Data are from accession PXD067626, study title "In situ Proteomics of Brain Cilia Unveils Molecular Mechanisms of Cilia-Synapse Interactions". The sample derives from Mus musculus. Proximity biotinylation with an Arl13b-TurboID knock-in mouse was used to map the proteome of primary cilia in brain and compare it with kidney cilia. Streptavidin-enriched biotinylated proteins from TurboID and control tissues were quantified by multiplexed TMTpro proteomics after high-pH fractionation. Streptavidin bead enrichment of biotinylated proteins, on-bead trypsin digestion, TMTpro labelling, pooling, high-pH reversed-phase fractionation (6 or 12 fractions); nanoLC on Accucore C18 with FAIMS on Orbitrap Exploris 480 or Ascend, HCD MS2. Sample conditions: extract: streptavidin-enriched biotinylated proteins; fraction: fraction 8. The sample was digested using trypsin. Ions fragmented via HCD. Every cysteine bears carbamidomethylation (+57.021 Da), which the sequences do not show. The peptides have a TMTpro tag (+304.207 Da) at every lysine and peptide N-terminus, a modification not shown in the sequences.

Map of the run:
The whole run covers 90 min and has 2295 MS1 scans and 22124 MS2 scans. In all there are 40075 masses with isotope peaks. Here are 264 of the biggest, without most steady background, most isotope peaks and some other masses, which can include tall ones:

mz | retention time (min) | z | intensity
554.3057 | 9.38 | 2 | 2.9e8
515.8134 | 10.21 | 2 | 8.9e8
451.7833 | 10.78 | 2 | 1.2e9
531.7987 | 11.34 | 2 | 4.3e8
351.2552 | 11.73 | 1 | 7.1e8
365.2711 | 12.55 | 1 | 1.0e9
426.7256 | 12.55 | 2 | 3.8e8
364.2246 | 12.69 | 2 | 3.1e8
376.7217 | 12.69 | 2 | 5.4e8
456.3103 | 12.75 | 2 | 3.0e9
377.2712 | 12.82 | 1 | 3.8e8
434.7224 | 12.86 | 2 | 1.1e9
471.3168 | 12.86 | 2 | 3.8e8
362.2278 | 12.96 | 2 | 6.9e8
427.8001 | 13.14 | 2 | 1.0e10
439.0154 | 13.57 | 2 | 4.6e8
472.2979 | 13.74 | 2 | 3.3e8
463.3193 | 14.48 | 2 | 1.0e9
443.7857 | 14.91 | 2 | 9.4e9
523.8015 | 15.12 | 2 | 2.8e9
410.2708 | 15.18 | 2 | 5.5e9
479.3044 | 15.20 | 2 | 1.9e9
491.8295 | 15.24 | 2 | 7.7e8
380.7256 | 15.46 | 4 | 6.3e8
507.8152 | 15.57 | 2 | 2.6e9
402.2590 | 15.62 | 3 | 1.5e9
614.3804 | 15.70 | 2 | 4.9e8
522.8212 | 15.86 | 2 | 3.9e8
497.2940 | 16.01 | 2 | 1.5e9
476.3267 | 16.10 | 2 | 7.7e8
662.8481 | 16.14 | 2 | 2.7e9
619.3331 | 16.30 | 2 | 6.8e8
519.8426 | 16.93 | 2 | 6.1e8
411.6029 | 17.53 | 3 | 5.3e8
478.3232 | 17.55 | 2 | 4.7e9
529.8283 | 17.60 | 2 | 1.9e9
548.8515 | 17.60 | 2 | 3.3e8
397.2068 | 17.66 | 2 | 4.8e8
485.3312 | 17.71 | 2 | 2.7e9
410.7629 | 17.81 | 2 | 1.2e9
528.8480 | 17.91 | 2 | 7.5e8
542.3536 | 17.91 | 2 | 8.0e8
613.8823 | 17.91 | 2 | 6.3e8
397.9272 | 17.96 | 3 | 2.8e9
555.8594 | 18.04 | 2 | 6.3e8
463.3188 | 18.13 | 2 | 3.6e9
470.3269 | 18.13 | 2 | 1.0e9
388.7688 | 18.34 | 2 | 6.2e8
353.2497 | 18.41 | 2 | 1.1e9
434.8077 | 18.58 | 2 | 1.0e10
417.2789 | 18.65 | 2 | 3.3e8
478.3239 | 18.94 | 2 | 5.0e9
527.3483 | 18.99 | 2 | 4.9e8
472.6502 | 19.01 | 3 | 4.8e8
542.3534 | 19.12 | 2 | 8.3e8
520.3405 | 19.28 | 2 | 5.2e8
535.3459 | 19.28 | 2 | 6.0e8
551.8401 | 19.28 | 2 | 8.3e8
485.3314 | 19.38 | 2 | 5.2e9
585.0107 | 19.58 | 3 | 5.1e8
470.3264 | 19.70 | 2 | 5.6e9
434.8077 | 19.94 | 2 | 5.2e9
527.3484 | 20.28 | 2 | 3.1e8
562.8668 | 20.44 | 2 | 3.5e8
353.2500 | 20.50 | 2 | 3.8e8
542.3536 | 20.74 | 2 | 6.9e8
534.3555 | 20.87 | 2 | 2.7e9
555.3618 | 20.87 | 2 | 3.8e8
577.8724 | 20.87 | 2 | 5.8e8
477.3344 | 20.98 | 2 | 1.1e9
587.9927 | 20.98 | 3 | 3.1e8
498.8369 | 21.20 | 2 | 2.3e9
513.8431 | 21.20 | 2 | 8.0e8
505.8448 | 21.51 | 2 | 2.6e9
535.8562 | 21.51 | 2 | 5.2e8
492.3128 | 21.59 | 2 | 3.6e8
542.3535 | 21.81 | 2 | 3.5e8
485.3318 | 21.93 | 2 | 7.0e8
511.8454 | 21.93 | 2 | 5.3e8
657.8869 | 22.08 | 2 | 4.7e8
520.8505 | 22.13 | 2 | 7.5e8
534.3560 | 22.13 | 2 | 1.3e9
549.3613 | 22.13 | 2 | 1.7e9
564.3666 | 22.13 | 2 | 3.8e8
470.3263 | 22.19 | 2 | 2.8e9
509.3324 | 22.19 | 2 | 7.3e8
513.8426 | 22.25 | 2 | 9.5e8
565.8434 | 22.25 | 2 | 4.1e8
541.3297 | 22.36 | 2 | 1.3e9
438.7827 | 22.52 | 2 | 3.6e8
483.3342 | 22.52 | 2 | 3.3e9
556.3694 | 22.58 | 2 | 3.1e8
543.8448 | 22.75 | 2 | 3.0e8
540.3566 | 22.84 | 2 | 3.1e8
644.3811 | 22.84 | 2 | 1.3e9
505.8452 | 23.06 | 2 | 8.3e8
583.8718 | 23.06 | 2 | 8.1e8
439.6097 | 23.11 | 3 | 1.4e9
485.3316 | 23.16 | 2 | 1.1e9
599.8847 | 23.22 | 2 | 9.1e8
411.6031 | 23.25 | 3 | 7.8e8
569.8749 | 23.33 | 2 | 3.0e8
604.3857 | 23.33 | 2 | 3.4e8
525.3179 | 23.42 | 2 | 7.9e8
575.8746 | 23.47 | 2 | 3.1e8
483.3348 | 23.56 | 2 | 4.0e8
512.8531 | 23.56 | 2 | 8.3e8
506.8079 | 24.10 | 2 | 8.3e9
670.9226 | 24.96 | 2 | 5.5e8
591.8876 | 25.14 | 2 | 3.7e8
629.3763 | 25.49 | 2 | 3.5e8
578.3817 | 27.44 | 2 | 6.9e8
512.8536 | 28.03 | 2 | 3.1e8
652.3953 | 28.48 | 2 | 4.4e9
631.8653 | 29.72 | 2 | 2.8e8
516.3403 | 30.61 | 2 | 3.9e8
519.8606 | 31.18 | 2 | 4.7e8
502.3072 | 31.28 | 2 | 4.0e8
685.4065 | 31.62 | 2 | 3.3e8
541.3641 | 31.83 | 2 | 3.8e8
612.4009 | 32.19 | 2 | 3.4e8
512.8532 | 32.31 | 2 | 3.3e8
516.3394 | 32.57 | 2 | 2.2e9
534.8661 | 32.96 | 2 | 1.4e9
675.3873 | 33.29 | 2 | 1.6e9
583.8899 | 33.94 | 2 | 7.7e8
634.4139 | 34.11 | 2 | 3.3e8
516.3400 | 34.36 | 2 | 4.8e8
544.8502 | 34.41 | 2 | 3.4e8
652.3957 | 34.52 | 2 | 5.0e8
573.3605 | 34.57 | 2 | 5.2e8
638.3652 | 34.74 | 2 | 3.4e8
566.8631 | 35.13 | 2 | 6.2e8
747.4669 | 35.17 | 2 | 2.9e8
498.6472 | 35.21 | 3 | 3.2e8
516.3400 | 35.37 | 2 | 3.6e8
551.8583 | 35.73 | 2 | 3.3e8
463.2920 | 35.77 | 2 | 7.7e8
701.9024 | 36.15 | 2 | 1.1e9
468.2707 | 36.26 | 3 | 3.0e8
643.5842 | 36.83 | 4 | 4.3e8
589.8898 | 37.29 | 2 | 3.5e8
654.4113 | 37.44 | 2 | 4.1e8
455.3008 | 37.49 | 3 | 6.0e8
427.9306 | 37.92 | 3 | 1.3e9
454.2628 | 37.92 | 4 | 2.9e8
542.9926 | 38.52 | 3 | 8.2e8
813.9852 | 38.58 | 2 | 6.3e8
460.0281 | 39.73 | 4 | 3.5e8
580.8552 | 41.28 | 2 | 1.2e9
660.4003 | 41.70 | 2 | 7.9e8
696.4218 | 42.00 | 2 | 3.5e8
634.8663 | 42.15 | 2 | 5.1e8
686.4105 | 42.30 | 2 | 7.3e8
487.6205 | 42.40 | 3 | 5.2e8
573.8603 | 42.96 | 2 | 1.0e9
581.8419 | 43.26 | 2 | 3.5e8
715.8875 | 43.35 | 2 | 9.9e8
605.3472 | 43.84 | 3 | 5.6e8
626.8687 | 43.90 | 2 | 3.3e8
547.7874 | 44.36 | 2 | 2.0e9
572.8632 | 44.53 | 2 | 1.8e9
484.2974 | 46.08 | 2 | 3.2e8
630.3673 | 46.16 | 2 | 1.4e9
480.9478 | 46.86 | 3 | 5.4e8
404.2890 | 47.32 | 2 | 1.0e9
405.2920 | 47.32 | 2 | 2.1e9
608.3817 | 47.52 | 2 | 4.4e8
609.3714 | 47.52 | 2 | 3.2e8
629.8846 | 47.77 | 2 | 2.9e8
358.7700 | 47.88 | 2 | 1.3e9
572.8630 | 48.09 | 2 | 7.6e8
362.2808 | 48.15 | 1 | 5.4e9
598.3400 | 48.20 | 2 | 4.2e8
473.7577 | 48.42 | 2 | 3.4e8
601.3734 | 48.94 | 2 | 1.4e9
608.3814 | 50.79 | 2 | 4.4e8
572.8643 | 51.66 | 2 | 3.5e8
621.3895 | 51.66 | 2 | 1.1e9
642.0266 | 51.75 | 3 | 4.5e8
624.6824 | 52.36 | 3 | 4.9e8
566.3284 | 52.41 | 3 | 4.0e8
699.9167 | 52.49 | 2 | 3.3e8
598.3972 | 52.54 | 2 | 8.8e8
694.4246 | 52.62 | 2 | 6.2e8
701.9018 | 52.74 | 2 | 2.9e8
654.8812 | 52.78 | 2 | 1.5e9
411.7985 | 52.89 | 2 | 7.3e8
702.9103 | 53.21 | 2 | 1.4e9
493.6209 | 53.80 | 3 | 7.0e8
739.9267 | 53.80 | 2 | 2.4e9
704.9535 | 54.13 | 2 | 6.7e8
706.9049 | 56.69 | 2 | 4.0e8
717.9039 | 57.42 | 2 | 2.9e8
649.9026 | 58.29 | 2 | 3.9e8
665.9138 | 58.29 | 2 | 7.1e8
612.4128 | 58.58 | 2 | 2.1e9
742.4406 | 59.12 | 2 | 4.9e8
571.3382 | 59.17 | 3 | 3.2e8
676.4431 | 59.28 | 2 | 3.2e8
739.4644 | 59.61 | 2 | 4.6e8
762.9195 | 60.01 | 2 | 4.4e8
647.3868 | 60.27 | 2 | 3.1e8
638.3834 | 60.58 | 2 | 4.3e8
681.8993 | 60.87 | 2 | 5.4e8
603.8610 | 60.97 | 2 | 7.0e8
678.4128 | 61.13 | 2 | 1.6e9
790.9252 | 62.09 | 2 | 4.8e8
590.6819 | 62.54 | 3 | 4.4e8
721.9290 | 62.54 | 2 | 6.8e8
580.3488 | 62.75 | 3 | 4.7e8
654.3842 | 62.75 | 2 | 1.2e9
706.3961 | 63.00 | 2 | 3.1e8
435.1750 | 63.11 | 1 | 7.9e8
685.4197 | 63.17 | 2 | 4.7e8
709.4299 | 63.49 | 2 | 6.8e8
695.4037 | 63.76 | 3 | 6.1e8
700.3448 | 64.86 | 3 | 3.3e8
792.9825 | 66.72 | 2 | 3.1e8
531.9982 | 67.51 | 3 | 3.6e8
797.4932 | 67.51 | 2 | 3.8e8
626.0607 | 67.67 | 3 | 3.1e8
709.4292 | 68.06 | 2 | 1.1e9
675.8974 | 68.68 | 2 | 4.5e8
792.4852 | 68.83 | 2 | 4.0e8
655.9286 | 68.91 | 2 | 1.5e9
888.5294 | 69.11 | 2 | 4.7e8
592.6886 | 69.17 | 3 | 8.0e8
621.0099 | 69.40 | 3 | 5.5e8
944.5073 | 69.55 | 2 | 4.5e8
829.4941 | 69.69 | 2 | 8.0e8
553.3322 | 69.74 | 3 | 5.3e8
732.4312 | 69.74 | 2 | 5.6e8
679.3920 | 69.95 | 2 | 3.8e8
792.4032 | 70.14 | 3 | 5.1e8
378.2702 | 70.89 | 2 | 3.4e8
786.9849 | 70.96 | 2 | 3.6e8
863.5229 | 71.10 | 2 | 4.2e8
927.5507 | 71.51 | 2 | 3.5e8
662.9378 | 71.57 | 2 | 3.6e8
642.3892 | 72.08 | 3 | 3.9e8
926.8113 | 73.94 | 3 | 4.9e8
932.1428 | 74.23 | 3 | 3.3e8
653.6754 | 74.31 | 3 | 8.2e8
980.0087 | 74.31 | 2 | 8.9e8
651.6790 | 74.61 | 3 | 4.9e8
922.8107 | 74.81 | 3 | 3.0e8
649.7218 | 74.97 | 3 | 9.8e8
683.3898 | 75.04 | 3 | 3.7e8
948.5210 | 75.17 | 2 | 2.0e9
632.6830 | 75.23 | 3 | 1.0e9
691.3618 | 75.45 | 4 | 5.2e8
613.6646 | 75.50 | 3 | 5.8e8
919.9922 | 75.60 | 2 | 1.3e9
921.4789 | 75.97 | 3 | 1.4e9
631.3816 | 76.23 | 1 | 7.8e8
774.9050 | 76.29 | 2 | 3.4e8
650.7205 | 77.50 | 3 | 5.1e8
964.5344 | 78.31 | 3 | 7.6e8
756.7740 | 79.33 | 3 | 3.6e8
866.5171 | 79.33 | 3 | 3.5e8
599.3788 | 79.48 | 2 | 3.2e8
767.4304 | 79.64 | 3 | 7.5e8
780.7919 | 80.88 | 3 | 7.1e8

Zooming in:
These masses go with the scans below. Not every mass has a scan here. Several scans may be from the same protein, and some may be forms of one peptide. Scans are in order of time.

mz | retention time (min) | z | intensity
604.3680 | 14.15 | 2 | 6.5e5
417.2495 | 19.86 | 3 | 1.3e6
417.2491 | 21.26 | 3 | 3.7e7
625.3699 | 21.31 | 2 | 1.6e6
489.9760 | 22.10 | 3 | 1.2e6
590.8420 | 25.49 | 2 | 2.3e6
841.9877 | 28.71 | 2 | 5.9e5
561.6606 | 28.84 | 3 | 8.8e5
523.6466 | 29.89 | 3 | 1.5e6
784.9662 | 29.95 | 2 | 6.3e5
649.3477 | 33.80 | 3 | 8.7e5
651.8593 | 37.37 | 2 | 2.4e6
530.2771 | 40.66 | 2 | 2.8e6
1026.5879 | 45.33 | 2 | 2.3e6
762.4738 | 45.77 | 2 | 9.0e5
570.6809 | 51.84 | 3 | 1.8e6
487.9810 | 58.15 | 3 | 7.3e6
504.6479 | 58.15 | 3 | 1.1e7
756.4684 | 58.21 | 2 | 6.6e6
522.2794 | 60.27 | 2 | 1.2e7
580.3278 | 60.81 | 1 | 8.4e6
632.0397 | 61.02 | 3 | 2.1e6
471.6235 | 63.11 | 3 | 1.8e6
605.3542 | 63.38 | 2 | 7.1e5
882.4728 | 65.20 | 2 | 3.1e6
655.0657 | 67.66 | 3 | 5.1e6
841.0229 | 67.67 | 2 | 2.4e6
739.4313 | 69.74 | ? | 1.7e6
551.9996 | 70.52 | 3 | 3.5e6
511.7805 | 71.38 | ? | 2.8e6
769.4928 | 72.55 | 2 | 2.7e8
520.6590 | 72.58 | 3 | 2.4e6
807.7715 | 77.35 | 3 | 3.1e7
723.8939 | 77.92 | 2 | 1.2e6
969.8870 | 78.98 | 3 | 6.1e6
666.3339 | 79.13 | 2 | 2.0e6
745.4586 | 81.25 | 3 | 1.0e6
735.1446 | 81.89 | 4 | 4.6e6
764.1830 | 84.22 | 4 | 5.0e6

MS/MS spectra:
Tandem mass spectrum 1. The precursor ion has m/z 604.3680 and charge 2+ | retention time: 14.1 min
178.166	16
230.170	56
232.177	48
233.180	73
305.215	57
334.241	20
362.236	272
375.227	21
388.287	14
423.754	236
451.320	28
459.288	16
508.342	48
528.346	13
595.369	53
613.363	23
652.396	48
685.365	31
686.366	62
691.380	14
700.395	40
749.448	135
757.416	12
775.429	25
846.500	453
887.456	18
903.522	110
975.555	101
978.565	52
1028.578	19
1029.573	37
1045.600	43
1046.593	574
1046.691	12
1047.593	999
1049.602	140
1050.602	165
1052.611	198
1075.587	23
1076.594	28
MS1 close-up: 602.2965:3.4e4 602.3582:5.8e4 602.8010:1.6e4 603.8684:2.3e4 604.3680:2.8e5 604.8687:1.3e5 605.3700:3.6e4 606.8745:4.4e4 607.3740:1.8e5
Interpretation: GPPGSGK
Estimated probability: 0.99
Assignments: y1 451.320, y2 508.342, y3 595.369, y4 652.396, y5 749.448, y5++ 375.227, y6 846.500, y6++ 423.754, b1 362.236, b2 459.288, b4 613.363, b5 700.395, b6 757.416, a1 334.241, a3 528.346, whole tag 305.215

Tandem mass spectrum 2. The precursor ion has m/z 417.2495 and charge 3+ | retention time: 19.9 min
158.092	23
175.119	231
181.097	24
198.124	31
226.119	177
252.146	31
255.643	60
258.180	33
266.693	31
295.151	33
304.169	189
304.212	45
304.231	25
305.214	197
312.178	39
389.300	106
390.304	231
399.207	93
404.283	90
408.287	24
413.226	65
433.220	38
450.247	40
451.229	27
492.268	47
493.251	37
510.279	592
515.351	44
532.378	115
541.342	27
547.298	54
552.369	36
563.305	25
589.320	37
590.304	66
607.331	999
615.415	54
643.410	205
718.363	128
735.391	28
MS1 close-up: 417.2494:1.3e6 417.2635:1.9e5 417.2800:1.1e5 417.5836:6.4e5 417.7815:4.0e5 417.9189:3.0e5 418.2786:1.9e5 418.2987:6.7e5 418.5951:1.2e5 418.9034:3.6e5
Interpretation: LPQPPTHR
Estimated probability: 0.99
Assignments: y1 175.119, y2 312.178, y3 413.226, y4 510.279, y4++ 255.643, y5 607.331, y5++ 304.169, y6 735.391, b2 515.351, b3 643.410, y1-NH3 158.092, y2-NH3 295.151, y4-H2O 492.268, y4-NH3 493.251, y5-H2O 589.320, y5-NH3 590.304, y6-NH3 718.363, a1 390.304, a3 615.415, internal PQ-CO 198.124, internal PQ 226.119, internal PPTH 433.220, whole tag 305.214

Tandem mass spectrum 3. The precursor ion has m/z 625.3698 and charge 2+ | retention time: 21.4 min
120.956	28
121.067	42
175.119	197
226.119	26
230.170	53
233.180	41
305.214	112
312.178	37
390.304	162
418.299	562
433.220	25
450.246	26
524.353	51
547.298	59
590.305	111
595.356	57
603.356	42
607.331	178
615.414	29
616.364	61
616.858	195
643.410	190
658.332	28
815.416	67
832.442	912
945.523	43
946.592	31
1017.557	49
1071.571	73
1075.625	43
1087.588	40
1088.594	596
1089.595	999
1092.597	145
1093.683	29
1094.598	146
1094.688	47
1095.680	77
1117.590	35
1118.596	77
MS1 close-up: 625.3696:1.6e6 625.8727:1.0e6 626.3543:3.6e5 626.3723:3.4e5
Same neutral mass as scan 2, at another charge, but 2 min later. Shared peaks include that scan's b3, y1, y2 and y5.
Interpretation: LPQPPTHR
Estimated probability: 0.90
Assignments: y1 175.119, y2 312.178, y5 607.331, y7 832.442, b1 418.299, b3 643.410, b7 1075.625, y5-NH3 590.305, y7-NH3 815.416, a1 390.304, a3 615.414, precursor-H2O++ 616.364, precursor-NH3++ 616.858, internal PQ 226.119, internal PPTH 433.220, internal PQPPTH 658.332, whole tag 305.214

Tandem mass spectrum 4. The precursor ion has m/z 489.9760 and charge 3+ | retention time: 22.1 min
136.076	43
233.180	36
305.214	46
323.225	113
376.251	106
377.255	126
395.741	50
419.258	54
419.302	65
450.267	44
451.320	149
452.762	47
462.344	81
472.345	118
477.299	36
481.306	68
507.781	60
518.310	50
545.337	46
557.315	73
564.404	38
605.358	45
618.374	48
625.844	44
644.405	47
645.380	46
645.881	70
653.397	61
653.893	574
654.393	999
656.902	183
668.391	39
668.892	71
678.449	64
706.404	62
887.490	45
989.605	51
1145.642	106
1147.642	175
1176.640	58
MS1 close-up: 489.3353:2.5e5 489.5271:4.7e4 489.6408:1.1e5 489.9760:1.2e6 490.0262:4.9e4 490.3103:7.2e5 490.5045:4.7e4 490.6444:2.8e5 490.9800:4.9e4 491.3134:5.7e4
Interpretation: RTVENIK
Estimated probability: 0.90
Assignments: y1 451.320, y2 564.404, y3 678.449, b4++ 395.741, b5++ 452.762, b2-NH3 545.337, b3-NH3 644.405, b5-NH3 887.490, whole tag 305.214

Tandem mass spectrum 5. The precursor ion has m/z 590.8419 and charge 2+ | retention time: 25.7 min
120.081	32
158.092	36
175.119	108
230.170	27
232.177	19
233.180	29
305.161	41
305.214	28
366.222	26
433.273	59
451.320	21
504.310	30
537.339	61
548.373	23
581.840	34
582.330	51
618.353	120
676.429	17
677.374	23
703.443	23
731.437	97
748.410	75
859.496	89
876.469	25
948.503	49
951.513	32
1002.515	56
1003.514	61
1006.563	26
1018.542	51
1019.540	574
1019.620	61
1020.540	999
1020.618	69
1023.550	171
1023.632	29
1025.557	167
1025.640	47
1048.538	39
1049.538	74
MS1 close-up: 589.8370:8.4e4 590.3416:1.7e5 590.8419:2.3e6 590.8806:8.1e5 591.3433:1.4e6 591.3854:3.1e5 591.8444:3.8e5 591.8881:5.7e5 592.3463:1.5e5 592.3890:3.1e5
Interpretation: QANIQFR
Estimated probability: 0.99
Assignments: y1 175.119, y5 677.374, y6 748.410, b1 433.273, b2 504.310, b3 618.353, b4 731.437, b5 859.496, b6 1006.563, y1-NH3 158.092, y2-NH3 305.161, a4 703.443, precursor-H2O++ 581.840, precursor-NH3++ 582.330, imm(F) 120.081, whole tag 305.214

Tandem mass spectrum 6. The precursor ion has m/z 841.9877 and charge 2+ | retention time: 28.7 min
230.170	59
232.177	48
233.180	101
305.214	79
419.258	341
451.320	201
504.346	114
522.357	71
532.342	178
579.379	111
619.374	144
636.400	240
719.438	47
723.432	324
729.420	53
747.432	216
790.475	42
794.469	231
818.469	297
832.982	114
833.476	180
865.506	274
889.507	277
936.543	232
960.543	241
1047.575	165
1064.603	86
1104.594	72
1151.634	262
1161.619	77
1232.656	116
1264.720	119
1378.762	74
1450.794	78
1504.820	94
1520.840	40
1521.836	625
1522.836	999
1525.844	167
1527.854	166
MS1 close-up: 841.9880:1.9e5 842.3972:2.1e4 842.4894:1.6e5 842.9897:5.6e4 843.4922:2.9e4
Interpretation: NISQAAASGGAK
Estimated probability: 0.99
Assignments: y1 451.320, y2 522.357, y3 579.379, y4 636.400, y5 723.432, y6 794.469, y7 865.506, y8 936.543, y9 1064.603, y10 1151.634, y11 1264.720, b1 419.258, b2 532.342, b3 619.374, b4 747.432, b5 818.469, b6 889.507, b7 960.543, b8 1047.575, b9 1104.594, b10 1161.619, b11 1232.656, b4-H2O 729.420, a2 504.346, a4 719.438, a5 790.475, precursor-H2O++ 832.982, precursor-NH3++ 833.476, whole tag 305.214

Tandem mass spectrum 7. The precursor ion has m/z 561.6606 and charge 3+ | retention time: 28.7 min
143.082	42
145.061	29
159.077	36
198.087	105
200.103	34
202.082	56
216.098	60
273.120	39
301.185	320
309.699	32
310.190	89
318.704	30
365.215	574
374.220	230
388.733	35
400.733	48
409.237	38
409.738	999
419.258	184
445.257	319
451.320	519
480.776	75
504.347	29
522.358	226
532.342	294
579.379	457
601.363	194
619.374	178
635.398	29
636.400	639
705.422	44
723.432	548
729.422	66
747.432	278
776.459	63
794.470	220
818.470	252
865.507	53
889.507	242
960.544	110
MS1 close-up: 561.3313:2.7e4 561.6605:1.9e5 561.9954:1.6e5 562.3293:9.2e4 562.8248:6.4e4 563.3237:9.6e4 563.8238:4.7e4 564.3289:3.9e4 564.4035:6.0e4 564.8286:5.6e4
The same neutral mass as scan 6, at another charge and at about the same time. Recurring here: that scan's b7, y1, y2, y3, y4, y5, y6 and y7.
Interpretation: NISQAAASGGAK
Estimated probability: 0.99
Assignments: y1 451.320, y2 522.358, y3 579.379, y4 636.400, y4++ 318.704, y5 723.432, y6 794.470, y7 865.507, b1 419.258, b2 532.342, b3 619.374, b4 747.432, b5 818.470, b6 889.507, b7 960.544, y4-NH3++ 310.190, y5-H2O 705.422, y6-H2O 776.459, y6-H2O++ 388.733, b3-H2O 601.363, b4-H2O 729.422, a2 504.347, internal AA 143.082, internal SG 145.061, internal AS 159.077, internal SQ-H2O 198.087, internal QA 200.103, internal SGG 202.082, internal SQ 216.098, internal ASGG 273.120

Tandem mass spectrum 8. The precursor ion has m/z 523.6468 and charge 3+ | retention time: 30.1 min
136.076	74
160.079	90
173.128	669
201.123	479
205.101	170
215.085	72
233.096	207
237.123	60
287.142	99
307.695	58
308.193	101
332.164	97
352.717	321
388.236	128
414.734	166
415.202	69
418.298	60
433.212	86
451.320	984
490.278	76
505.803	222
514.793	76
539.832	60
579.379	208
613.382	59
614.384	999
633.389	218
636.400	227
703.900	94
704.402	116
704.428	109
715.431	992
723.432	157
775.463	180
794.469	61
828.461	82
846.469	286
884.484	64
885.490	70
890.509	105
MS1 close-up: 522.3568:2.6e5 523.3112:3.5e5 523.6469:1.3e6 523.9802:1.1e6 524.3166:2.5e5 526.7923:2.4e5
Relative to scan 7, this peptide measures about 114.04 Da lighter. Shared peaks include scan 7's y1, y3, y4, y5 and y6. Shifted by that mass: that scan's b2 to 418.298 (b1 here), b4 to 633.389 (b3 here), b5 to 704.428 (b4 here), b6 to 775.463 (b5 here).
Interpretation: ISQAAASGGAK
Estimated probability: 0.99
Assignments: y1 451.320, y3 579.379, y4 636.400, y5 723.432, y6 794.469, b1 418.298, b3 633.389, b4 704.428, b5 775.463

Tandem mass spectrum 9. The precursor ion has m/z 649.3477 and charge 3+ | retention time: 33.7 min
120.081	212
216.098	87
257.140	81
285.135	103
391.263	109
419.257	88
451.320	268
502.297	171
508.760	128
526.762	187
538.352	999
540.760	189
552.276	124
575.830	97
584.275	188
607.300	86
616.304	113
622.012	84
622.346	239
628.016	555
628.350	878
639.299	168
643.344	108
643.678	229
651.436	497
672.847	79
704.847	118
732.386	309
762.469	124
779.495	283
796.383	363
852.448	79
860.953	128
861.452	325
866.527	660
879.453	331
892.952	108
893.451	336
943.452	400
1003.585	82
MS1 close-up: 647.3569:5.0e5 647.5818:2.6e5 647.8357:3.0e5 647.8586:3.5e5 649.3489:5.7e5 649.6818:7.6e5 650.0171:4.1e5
Interpretation: NM(ox)TEFHSQISK
Estimated probability: 0.99
Assignments: y1 451.320, y2 538.352, y3 651.436, y4 779.495, y5 866.527, y6 1003.585, y6++ 502.297, y7++ 575.830, b1 419.257, b4 796.383, b5 943.452, b6++ 540.760, b7++ 584.275, b9++ 704.847, y4-NH3 762.469, b4-CH4SO 732.386, b5-CH4SO 879.453, b8-H2O++ 639.299, a1 391.263, precursor-CH4SO+++ 628.016, precursor-H2O+++ 643.344, precursor-NH3+++ 643.678, internal SQ 216.098, internal FH-CO 257.140, internal FH 285.135, imm(F) 120.081, precursor-CH4SO+++ isotope 628.350

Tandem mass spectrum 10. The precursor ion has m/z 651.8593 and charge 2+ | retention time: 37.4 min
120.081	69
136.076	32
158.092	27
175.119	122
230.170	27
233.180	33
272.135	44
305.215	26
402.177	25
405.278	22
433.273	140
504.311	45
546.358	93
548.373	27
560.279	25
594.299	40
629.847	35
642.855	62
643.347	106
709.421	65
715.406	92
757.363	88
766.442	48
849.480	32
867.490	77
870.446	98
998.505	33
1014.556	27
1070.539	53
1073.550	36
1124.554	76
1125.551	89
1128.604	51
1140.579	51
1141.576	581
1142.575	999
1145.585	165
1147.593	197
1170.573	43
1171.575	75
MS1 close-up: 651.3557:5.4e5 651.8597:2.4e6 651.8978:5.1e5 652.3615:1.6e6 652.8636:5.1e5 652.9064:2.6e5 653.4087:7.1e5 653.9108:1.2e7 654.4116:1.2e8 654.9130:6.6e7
Interpretation: QIYGTFNR
Estimated probability: 0.99
Assignments: y1 175.119, y5 594.299, y6 757.363, y7 870.446, b1 433.273, b2 546.358, b3 709.421, b4 766.442, b5 867.490, b6 1014.556, b7 1128.604, y1-NH3 158.092, y2-NH3 272.135, b5-H2O 849.480, a1 405.278, precursor-H2O++ 642.855, precursor-NH3++ 643.347, imm(F) 120.081, imm(Y) 136.076, whole tag 305.215

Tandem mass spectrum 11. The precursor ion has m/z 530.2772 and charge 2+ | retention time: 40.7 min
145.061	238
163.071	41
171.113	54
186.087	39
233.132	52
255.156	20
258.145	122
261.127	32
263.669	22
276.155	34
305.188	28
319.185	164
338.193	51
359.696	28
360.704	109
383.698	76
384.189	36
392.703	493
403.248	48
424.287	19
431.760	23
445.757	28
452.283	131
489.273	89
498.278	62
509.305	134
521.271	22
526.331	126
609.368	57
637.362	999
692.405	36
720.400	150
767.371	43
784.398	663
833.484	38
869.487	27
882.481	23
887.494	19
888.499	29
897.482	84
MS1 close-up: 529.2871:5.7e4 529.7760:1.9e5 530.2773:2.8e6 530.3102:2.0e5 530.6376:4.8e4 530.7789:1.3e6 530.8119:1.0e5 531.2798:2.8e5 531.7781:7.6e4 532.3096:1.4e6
Interpretation: FGQM(ox)LGS
Estimated probability: 0.98
Assignments: y2 163.071, y3 276.155, b1 452.283, b2 509.305, b3 637.362, b4 784.398, b5 897.482, y2-H2O 145.061, y3-H2O 258.145, b4-CH4SO 720.400, b4-NH3 767.371, b5-CH4SO 833.484, a1 424.287, a3 609.368, a5 869.487, precursor-CH4SO++ 498.278, precursor-H2O++ 521.271, internal LG 171.113, internal GQ 186.087, internal M(ox)L-CO 233.132, internal M(ox)L 261.127

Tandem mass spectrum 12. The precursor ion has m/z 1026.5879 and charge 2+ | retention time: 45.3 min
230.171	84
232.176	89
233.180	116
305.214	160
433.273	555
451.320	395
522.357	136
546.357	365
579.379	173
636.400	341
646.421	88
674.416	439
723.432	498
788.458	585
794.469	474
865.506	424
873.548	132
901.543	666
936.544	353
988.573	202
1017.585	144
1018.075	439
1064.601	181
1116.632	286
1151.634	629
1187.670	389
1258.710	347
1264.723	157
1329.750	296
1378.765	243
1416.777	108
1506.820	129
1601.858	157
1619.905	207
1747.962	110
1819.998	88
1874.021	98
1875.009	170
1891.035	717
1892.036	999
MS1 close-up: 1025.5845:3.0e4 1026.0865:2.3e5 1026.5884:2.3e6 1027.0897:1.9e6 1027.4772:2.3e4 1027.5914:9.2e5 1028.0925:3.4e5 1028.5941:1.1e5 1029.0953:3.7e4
Relative to scan 6, the neutral mass is about 369.20 Da heavier. The peaks in common include that scan's y4, y5, y6, y7, y8, y9, y10 and y11. Moved by the same mass: that scan's b1 to 788.458 (b4 here), b2 to 901.543 (b5 here), b3 to 988.573 (b6 here), b4 to 1116.632 (b7 here), b5 to 1187.670 (b8 here).
Interpretation: QLQNISQAAASGGAK
Estimated probability: 0.99
Assignments: y1 451.320, y2 522.357, y3 579.379, y4 636.400, y5 723.432, y6 794.469, y7 865.506, y8 936.544, y9 1064.601, y10 1151.634, y11 1264.723, y12 1378.765, y13 1506.820, y14 1619.905, b1 433.273, b2 546.357, b3 674.416, b4 788.458, b5 901.543, b6 988.573, b7 1116.632, b8 1187.670, b9 1258.710, b10 1329.750, b11 1416.777, b14 1601.858, a3 646.421, a5 873.548, precursor-H2O++ 1017.585, precursor-NH3++ 1018.075, whole tag 305.214

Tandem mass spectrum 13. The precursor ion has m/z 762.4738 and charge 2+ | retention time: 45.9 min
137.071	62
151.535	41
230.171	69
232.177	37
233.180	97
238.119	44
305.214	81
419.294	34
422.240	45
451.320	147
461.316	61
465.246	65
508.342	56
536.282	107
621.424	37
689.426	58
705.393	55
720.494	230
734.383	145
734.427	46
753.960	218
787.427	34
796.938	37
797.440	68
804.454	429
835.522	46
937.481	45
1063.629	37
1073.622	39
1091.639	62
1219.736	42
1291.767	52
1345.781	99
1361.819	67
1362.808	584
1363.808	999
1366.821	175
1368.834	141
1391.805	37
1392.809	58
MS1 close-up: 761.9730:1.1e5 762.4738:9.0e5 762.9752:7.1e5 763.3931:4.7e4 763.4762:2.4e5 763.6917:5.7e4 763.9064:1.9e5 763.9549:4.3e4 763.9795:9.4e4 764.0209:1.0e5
Interpretation: RVEDVLGK
Estimated probability: 0.99
Assignments: y1 451.320, y2 508.342, y3 621.424, y4 720.494, y5 835.522, y7 1063.629, b1 461.316, b3 689.426, b4 804.454, b7 1073.622, b4-NH3 787.427, precursor-NH3++ 753.960, whole tag 305.214

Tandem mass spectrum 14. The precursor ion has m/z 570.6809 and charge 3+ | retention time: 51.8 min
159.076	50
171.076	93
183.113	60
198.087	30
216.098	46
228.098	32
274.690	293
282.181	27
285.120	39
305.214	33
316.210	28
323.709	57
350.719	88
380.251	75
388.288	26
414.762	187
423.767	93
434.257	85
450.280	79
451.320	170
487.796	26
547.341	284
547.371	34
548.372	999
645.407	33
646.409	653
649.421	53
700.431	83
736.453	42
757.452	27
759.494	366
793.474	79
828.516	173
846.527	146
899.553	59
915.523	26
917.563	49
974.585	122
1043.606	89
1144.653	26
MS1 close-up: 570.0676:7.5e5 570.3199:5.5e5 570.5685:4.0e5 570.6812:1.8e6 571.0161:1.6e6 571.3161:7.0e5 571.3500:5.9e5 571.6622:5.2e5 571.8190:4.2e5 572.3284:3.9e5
Interpretation: EIVLSAGSTPK
Estimated probability: 0.99
Assignments: y1 451.320, y2 548.372, y2++ 274.690, y3 649.421, y4 736.453, y5 793.474, b1 434.257, b2 547.341, b3 646.409, b4 759.494, b5 846.527, b6 917.563, b7 974.585, y3-H2O++ 316.210, b5-H2O 828.516, b6-H2O 899.553, b8-H2O 1043.606, b9-H2O 1144.653, internal SA 159.076, internal SAG-H2O 198.087, internal SAG 216.098, whole tag 305.214

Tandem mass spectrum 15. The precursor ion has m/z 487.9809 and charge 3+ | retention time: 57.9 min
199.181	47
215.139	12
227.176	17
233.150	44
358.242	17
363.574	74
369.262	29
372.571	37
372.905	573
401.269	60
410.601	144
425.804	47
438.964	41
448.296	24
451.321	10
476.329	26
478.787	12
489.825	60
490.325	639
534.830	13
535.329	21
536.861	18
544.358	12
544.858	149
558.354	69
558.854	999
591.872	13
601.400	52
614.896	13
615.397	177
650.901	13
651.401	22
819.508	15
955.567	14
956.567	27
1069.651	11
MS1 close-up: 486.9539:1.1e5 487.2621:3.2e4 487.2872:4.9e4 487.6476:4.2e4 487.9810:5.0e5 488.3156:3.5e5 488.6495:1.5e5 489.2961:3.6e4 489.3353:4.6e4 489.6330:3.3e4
Interpretation: KLEHLIT
Estimated probability: 0.95
Assignments: y2 233.150, b1++ 369.262, b2++ 425.804, b3++ 490.325, b4++ 558.854, b5++ 615.397, y2-H2O 215.139, internal LI-CO 199.181, internal LI 227.176

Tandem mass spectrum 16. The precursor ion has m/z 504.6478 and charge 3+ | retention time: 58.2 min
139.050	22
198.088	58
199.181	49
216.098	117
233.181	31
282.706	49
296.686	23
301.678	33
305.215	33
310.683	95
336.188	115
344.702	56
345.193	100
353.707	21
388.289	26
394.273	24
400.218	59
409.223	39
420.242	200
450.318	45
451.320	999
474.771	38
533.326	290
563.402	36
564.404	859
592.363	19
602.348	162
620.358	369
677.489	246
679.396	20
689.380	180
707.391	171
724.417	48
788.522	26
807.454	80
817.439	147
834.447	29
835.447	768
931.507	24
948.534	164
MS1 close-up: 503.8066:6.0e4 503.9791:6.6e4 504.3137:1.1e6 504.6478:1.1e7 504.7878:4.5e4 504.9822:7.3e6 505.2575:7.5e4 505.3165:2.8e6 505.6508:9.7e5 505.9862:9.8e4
Interpretation: DLSSQLLK
Estimated probability: 0.99
Assignments: y1 451.320, y2 564.404, y2++ 282.706, y3 677.489, b1 420.242, b2 533.326, b3 620.358, b4 707.391, b5 835.447, b6 948.534, y4-NH3 788.522, b3-H2O 602.348, b4-H2O 689.380, b5-H2O 817.439, b6-NH3 931.507, a3 592.363, a4 679.396, a5 807.454, internal SQ-H2O 198.088, internal SQ 216.098, whole tag 305.215

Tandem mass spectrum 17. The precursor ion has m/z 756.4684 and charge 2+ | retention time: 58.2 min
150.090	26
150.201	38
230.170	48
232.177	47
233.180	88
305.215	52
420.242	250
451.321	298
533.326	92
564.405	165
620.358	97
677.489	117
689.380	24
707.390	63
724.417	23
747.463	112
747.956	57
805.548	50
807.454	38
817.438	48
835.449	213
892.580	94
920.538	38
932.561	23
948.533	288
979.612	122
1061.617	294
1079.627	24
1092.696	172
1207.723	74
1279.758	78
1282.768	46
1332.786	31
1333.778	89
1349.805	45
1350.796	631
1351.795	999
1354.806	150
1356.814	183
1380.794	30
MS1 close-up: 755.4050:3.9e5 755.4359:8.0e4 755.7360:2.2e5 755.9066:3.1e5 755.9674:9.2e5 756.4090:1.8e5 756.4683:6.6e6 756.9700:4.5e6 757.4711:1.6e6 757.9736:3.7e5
The same neutral mass as scan 16, in a different charge state and at about the same time. Shared peaks include that scan's b2, b3, b4, b5, b6, y1, y2 and y3.
Interpretation: DLSSQLLK
Estimated probability: 0.99
Assignments: y1 451.321, y2 564.405, y3 677.489, y4 805.548, y5 892.580, y6 979.612, y7 1092.696, b1 420.242, b2 533.326, b3 620.358, b4 707.390, b5 835.449, b6 948.533, b7 1061.617, b4-H2O 689.380, b5-H2O 817.438, a5 807.454, a6 920.538, precursor-H2O++ 747.463, precursor-NH3++ 747.956, whole tag 305.215

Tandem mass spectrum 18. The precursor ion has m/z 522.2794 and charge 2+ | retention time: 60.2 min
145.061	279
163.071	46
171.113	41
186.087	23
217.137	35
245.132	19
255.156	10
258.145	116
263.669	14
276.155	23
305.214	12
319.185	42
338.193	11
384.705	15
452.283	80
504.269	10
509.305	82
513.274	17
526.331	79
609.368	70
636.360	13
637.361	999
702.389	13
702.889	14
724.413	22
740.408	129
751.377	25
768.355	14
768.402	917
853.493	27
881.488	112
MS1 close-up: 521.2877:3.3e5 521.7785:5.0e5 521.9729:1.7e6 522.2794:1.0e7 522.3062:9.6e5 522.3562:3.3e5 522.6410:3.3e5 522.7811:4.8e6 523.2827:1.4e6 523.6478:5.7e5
Against scan 11, this peptide measures about 16.00 Da lighter. Recurring here: scan 11's b1, b2, b3, y2 and y3. Moved by the same mass: that scan's b4 to 768.402, b5 to 881.488.
Interpretation: FGQMLGS
Estimated probability: 0.98
Assignments: y2 163.071, y3 276.155, b1 452.283, b2 509.305, b3 637.361, b4 768.402, b5 881.488, y2-H2O 145.061, y3-H2O 258.145, b4-NH3 751.377, a3 609.368, a4 740.408, a5 853.493, precursor-H2O++ 513.274, internal LG 171.113, internal GQ 186.087, internal ML-CO 217.137, internal ML 245.132, whole tag 305.214

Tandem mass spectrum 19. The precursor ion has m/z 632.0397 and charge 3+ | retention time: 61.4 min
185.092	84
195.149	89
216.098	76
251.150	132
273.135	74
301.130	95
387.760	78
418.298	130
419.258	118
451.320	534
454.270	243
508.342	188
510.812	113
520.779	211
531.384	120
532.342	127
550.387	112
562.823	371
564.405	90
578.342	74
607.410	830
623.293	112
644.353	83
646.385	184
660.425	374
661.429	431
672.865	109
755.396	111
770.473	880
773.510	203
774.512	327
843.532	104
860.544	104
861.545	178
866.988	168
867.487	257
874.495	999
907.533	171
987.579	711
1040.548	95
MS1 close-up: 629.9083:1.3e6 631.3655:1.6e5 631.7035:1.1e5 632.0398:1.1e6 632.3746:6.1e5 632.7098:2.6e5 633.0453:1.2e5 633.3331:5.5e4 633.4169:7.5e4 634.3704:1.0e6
Interpretation: NINIDIHYGVK
Estimated probability: 0.99
Assignments: y1 451.320, y2 550.387, y3 607.410, y4 770.473, y5 907.533, y5++ 454.270, y6++ 510.812, b1 419.258, b2 532.342, b3 646.385, b5 874.495, b6 987.579, b7++ 562.823, b8++ 644.353, b9++ 672.865, internal IH 251.150, internal HY-CO 273.135, internal HY 301.130

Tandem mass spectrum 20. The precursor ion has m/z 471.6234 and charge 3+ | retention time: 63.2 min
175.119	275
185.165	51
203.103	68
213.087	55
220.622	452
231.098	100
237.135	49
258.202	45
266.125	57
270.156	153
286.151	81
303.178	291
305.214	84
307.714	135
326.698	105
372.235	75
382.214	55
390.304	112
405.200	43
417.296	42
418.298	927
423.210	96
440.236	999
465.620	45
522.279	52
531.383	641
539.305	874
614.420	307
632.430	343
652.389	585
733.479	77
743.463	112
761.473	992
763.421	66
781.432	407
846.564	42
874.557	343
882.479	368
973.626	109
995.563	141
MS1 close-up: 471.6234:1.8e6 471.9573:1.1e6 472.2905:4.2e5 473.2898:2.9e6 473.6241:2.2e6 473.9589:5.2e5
Interpretation: LITELVHQR
Estimated probability: 0.99
Assignments: y1 175.119, y2 303.178, y3 440.236, y3++ 220.622, y4 539.305, y4++ 270.156, y5 652.389, y5++ 326.698, y6 781.432, y7 882.479, y8 995.563, b1 418.298, b2 531.383, b3 632.430, b4 761.473, b5 874.557, b6 973.626, y2-NH3 286.151, y3-NH3 423.210, y4-NH3 522.279, y6-H2O 763.421, y6-H2O++ 382.214, b3-H2O 614.420, b4-H2O 743.463, a1 390.304, a4 733.479, a5 846.564, precursor-H2O+++ 465.620, internal TE-CO 203.103, internal TE-H2O 213.087, internal TE 231.098, internal VH 237.135, internal HQ 266.125, whole tag 305.214

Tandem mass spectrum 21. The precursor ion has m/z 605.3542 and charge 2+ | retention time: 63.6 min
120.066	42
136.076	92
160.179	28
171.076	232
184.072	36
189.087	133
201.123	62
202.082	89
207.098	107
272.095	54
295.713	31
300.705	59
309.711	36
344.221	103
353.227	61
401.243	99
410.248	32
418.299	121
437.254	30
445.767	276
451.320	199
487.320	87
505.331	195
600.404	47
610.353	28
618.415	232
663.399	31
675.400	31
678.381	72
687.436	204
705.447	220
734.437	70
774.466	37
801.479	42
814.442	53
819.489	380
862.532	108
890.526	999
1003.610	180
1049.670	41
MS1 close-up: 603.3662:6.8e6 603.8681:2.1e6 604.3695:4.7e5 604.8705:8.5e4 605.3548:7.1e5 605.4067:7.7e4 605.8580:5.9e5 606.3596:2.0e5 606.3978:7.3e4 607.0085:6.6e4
Interpretation: LSLSNAIST
Estimated probability: 0.99
Assignments: y1 120.066, y2 207.098, b1 418.299, b2 505.331, b3 618.415, b4 705.447, b5 819.489, b6 890.526, b7 1003.610, y2-H2O 189.087, b2-H2O 487.320, b3-H2O 600.404, b4-H2O 687.436, b5-H2O 801.479, a6 862.532, internal SN-H2O 184.072, internal SL 201.123, internal SN 202.082

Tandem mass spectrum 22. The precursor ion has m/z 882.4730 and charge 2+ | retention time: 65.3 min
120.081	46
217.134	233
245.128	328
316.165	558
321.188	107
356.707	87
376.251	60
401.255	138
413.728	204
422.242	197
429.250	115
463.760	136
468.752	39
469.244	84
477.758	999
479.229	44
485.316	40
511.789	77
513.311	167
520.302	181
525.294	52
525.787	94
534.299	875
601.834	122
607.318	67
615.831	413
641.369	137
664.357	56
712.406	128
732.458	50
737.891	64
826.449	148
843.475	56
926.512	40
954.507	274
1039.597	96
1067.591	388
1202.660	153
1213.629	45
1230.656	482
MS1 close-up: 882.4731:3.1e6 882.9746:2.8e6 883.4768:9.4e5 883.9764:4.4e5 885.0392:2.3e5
Interpretation: AHQANQLYPFAIS
Estimated probability: 0.99
Assignments: b1 376.251, b2 513.311, b3 641.369, b4 712.406, b5 826.449, b6 954.507, b6++ 477.758, b7 1067.591, b8 1230.656, b8++ 615.831, b9++ 664.357, b10++ 737.891, b6-H2O++ 468.752, b6-NH3++ 469.244, b7-H2O++ 525.294, b7-NH3++ 525.787, b8-NH3 1213.629, b8-NH3++ 607.318, a2 485.316, a6 926.512, a7 1039.597, a8 1202.660, internal PF-CO 217.134, internal PF 245.128, internal PFA 316.165, internal PFAI 429.250, internal YPFA 479.229, imm(F) 120.081

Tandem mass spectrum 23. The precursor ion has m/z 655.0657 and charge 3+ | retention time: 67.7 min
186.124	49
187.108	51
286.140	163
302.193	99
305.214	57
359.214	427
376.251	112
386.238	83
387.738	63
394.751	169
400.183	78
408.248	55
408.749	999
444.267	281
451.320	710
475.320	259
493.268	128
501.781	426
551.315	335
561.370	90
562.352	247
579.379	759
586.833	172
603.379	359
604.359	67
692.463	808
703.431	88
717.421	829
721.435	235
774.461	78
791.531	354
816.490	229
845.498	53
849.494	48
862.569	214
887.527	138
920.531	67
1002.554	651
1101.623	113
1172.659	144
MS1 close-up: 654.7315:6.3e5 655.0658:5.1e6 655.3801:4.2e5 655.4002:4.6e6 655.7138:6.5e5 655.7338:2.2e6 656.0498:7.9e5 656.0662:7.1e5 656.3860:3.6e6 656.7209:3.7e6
Interpretation: AVQNVADVAVLQK
Estimated probability: 0.99
Assignments: y1 451.320, y2 579.379, y3 692.463, y4 791.531, y5 862.569, b1 376.251, b2 475.320, b3 603.379, b4 717.421, b5 816.490, b6 887.527, b7 1002.554, b8 1101.623, b9 1172.659, y2-H2O 561.370, y2-NH3 562.352, internal VAD 286.140, internal NVAD 400.183, whole tag 305.214

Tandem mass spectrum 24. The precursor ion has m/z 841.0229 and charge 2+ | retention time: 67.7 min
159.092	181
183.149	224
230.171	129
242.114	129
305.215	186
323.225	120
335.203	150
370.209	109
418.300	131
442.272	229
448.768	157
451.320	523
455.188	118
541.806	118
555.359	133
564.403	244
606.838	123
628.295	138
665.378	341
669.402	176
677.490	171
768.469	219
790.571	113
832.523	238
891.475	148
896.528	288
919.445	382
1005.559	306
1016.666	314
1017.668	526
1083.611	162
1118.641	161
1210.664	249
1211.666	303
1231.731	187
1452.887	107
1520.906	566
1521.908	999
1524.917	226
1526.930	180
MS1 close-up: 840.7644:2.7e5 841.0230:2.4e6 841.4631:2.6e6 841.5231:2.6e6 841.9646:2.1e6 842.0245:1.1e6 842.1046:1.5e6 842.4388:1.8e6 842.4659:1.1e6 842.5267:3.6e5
Interpretation: SATTPELLLK
Estimated probability: 0.99
Assignments: y1 451.320, y2 564.403, y3 677.490, y4 790.571, y6 1016.666, b4 665.378, b6 891.475, whole tag 305.215

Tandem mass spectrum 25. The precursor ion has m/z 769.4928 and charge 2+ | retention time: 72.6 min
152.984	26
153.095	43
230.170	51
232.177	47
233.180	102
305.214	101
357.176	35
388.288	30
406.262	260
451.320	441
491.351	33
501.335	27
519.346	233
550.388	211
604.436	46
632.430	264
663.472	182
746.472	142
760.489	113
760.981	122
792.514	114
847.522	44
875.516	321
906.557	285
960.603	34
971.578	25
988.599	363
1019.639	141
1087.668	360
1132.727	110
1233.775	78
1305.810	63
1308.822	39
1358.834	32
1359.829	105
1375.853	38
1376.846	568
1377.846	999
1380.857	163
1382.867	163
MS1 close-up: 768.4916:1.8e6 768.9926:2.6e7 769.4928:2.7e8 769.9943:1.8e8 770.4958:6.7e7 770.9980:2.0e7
Interpretation: TLINELVK
Estimated probability: 0.99
Assignments: y1 451.320, y2 550.388, y3 663.472, y4 792.514, y5 906.557, y6 1019.639, y7 1132.727, b1 406.262, b2 519.346, b3 632.430, b4 746.472, b5 875.516, b6 988.599, b7 1087.668, b2-H2O 501.335, b6-NH3 971.578, a2 491.351, a3 604.436, a5 847.522, a6 960.603, precursor-H2O++ 760.489, precursor-NH3++ 760.981, internal INE 357.176, whole tag 305.214

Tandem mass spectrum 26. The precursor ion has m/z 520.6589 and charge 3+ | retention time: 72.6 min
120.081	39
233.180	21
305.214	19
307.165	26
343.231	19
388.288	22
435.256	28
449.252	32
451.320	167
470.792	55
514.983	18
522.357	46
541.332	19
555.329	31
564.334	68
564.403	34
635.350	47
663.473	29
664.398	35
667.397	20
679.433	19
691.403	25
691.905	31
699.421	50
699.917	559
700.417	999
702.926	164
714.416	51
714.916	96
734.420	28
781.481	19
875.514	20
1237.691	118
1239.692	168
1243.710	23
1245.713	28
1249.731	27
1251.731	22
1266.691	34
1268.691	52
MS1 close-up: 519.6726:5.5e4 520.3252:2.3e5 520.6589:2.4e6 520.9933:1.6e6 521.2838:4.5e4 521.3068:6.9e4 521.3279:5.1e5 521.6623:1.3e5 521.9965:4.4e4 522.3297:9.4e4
Interpretation: no peptide assigned

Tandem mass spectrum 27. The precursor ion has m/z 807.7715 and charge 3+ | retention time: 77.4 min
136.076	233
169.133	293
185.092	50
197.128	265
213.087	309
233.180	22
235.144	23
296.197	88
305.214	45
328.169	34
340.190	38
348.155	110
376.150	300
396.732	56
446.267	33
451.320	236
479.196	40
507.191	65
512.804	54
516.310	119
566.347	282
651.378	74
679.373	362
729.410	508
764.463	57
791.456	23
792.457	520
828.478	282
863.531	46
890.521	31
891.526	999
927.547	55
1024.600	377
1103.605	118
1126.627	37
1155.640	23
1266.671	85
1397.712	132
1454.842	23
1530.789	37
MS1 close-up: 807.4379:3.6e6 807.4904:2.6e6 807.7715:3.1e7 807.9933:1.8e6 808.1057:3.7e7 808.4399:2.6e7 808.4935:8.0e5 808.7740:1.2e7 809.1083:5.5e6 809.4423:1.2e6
Interpretation: PNYIVPDYMPVVYDK
Estimated probability: 0.99
Assignments: y1 451.320, y2 566.347, y3 729.410, y4 828.478, y5 927.547, y6 1024.600, y6++ 512.804, y7 1155.640, y10 1530.789, b2 516.310, b3 679.373, b4 792.457, b5 891.526, b7 1103.605, b8 1266.671, b9 1397.712, a3 651.378, a4 764.463, a5 863.531, internal VP-CO 169.133, internal PD-CO 185.092, internal VP 197.128, internal PD 213.087, internal PVV 296.197, internal MPV 328.169, internal PDY 376.150, internal PDYM 507.191, imm(Y) 136.076, whole tag 305.214

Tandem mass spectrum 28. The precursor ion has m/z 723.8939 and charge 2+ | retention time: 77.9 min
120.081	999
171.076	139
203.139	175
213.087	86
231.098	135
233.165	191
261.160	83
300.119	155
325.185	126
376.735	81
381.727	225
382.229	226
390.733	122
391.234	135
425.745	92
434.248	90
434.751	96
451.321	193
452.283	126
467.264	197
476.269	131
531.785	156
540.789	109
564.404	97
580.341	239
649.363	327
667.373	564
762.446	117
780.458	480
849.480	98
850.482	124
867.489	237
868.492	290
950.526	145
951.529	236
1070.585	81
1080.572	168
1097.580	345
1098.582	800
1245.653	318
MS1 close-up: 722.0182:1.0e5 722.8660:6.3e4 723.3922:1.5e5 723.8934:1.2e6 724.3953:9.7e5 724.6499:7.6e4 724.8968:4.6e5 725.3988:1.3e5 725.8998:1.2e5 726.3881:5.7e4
Interpretation: FQSISTEFLA
Estimated probability: 0.99
Assignments: y2 203.139, b1 452.283, b2 580.341, b3 667.373, b4 780.458, b5 867.489, b7 1097.580, b3-H2O 649.363, b4-H2O 762.446, b5-H2O 849.480, b6-H2O 950.526, internal TE-H2O 213.087, internal TE 231.098, internal FL-CO 233.165, internal FL 261.160, imm(F) 120.081

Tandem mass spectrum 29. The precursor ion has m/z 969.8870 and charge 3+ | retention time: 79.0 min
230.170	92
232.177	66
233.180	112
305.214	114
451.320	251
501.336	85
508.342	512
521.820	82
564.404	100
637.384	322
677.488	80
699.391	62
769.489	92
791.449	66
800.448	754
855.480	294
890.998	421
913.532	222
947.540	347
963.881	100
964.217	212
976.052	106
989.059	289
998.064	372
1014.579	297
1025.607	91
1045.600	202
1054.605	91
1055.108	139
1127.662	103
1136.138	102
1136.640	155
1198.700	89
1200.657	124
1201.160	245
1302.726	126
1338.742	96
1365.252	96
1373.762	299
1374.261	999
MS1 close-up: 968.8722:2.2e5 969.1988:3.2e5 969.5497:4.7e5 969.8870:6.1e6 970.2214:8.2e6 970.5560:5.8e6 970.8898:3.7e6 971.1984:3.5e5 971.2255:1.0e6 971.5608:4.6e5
Interpretation: PVTGNLRPEEALQALTIYEGK
Estimated probability: 0.99
Assignments: y1 451.320, y2 508.342, y3 637.384, y4 800.448, y5 913.532, y6 1014.579, y7 1127.662, y8 1198.700, b2 501.336, b7++ 521.820, b10++ 699.391, b12++ 791.449, b13++ 855.480, b14++ 890.998, b15++ 947.540, b16++ 998.064, b17++ 1054.605, b18++ 1136.138, b19++ 1200.657, b7-NH3 1025.607, b16-H2O++ 989.059, b17-H2O++ 1045.600, precursor-H2O+++ 963.881, precursor-NH3+++ 964.217, whole tag 305.214, b17++ isotope 1055.108, b18++ isotope 1136.640, b19++ isotope 1201.160

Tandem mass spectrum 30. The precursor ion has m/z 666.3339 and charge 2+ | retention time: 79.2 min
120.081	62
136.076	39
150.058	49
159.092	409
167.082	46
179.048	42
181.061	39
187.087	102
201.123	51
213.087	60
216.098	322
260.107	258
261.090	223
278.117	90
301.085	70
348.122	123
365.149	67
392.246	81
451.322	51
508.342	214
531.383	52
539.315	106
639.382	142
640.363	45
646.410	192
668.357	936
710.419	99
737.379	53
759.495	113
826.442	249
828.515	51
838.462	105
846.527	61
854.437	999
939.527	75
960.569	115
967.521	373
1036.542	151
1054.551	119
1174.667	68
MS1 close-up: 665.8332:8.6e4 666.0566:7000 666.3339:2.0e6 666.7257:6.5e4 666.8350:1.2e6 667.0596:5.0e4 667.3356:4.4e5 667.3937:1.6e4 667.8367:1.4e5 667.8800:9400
Interpretation: SFEWLSQM
Estimated probability: 0.99
Assignments: y1 150.058, y2 278.117, y3 365.149, b1 392.246, b2 539.315, b3 668.357, b4 854.437, b5 967.521, b6 1054.551, y2-H2O 260.107, y2-NH3 261.090, y3-NH3 348.122, b6-H2O 1036.542, a3 640.363, a4 826.442, a5 939.527, internal LS 201.123, internal SQ 216.098, imm(F) 120.081, imm(W) 159.092

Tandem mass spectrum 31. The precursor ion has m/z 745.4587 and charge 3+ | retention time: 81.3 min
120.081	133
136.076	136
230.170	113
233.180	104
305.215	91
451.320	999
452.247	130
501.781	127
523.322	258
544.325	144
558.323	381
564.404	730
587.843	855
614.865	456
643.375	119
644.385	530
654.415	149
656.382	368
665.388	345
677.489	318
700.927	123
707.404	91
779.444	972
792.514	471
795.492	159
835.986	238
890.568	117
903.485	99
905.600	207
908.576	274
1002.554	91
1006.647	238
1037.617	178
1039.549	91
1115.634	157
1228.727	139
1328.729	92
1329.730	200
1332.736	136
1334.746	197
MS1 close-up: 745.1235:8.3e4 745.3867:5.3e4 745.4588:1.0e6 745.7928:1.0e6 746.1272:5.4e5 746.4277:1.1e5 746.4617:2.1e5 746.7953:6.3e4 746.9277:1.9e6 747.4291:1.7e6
Interpretation: RESPEVLLTLDILK
Estimated probability: 0.99
Assignments: y1 451.320, y2 564.404, y3 677.489, y4 792.514, y5 905.600, y6 1006.647, b5 903.485, b5++ 452.247, b6 1002.554, b6++ 501.781, b7 1115.634, b7++ 558.323, b8 1228.727, b8++ 614.865, b9++ 665.388, b11++ 779.444, b12++ 835.986, b9-H2O++ 656.382, whole tag 305.215

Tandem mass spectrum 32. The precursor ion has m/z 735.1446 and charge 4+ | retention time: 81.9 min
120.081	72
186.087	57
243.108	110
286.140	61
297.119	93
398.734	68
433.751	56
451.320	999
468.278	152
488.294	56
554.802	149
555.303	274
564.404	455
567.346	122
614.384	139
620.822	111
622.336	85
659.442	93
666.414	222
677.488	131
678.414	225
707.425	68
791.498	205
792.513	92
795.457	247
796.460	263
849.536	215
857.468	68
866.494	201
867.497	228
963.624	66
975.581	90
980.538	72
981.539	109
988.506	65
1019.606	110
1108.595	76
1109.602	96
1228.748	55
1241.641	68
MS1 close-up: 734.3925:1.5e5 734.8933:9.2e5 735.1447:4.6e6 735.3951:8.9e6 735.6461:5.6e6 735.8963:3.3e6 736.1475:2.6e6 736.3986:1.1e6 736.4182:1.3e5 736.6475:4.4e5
Interpretation: YPLIIDPSGQATEFIMNEYK
Estimated probability: 0.90
Assignments: y1 451.320, y2 614.384, y4 857.468, y5 988.506, b1 468.278, b3 678.414, b4 791.498, b6 1019.606, imm(F) 120.081

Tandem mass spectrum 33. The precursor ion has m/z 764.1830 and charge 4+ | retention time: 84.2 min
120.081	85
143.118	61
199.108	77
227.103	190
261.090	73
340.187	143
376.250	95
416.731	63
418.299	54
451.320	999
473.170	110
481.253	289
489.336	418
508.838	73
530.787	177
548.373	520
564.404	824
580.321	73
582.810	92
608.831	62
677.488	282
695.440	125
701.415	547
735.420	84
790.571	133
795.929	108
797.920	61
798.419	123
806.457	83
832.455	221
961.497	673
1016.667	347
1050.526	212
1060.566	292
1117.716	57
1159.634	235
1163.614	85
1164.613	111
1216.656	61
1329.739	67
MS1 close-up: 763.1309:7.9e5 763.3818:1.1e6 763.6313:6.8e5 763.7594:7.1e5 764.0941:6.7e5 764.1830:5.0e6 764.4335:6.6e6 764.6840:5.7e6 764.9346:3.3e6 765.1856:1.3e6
Compared with scan 24, this peptide measures about 1372.67 Da heavier. The peaks in common include scan 24's y1, y2, y3, y4 and y6.
Interpretation: ALPDMEVVGLNFSSATTPELLLK
Estimated probability: 0.99
Assignments: y1 451.320, y2 564.404, y3 677.488, y4 790.571, y6 1016.667, y6++ 508.838, y7 1117.716, b1 376.250, b2 489.336, b4 701.415, b5 832.455, b6 961.497, b7 1060.566, b8 1159.634, b9 1216.656, b10 1329.739, internal TP 199.108, internal PE 227.103, internal ME 261.090, internal PEL 340.187, internal PDME 473.170, imm(F) 120.081

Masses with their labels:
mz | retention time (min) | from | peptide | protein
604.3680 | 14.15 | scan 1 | GPPGSGK | Dync1h1 (or a close relative)
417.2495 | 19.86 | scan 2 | LPQPPTHR | Dync1h1
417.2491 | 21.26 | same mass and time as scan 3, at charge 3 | LPQPPTHR | Dync1h1
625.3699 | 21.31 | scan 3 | LPQPPTHR | Dync1h1
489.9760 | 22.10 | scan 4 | RTVENIK | Dync1h1
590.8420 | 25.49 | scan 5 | QANIQFR | Dync1h1
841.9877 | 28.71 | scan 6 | NISQAAASGGAK | Dync1h1
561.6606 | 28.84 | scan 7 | NISQAAASGGAK | Dync1h1
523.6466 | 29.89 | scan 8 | ISQAAASGGAK | Dync1h1
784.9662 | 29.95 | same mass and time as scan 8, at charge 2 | ISQAAASGGAK | Dync1h1
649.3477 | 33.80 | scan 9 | NM(ox)TEFHSQISK | Dync1h1
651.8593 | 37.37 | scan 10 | QIYGTFNR | Dync1h1
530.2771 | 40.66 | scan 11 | FGQM(ox)LGS | Dync1h1
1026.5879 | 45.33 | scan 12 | QLQNISQAAASGGAK | Dync1h1
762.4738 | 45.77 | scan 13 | RVEDVLGK | Dync1h1
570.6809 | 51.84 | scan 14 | EIVLSAGSTPK | Dync1h1
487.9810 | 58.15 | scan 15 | KLEHLIT | Dync1h1
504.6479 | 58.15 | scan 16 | DLSSQLLK | Dync1h1
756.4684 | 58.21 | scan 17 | DLSSQLLK | Dync1h1
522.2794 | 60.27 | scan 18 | FGQMLGS | Dync1h1
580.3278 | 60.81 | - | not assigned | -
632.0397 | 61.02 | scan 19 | NINIDIHYGVK | Dync1h1
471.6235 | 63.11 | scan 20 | LITELVHQR | Dync1h1
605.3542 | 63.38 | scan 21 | LSLSNAIST | Dync1h1
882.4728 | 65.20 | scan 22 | AHQANQLYPFAIS | Dync1h1
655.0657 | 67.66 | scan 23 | AVQNVADVAVLQK | Dync1h1
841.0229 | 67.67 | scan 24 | SATTPELLLK | Dync1h1
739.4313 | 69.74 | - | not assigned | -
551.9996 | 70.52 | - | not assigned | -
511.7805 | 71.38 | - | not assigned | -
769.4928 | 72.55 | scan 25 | TLINELVK | Dync1h1
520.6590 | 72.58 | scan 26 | not assigned | -
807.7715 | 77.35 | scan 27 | PNYIVPDYMPVVYDK | Dync1h1
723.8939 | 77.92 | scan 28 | FQSISTEFLA | Dync1h1
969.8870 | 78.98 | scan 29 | PVTGNLRPEEALQALTIYEGK | Dync1h1
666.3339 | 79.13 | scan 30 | SFEWLSQM | Dync1h1
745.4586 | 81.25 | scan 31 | RESPEVLLTLDILK | Dync1h1
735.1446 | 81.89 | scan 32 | YPLIIDPSGQATEFIMNEYK | Dync1h1
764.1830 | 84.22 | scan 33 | ALPDMEVVGLNFSSATTPELLLK | Dync1h1

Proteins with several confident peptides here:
- Scans 1, 2, 3, 4, 5, 6, 7, 8, 9, 10, 11, 12, 13, 14, 15, 16, 17, 18, 19, 20, 21, 22, 23, 24, 25, 27, 28, 29, 30, 31, 32 and 33: 28 peptides of Cytoplasmic dynein 1 heavy chain 1 (Dync1h1, Q9JHU4). These scans cover residues 18-30, 100-110, 290-303, 385-392, 662-669, 766-778, 1129-1146, 1264-1284, 1566-1575, 1805-1817, 1833-1840, 2593-2599, 2609-2631, 2744-2751, 3116-3138, 3536-3542, 3584-3603, 3911-3921, 4398-4404, 4448-4455, 4486-4500 and 4573-4581 of its 4644 residues. 1 of the peptides could also come from a close relative.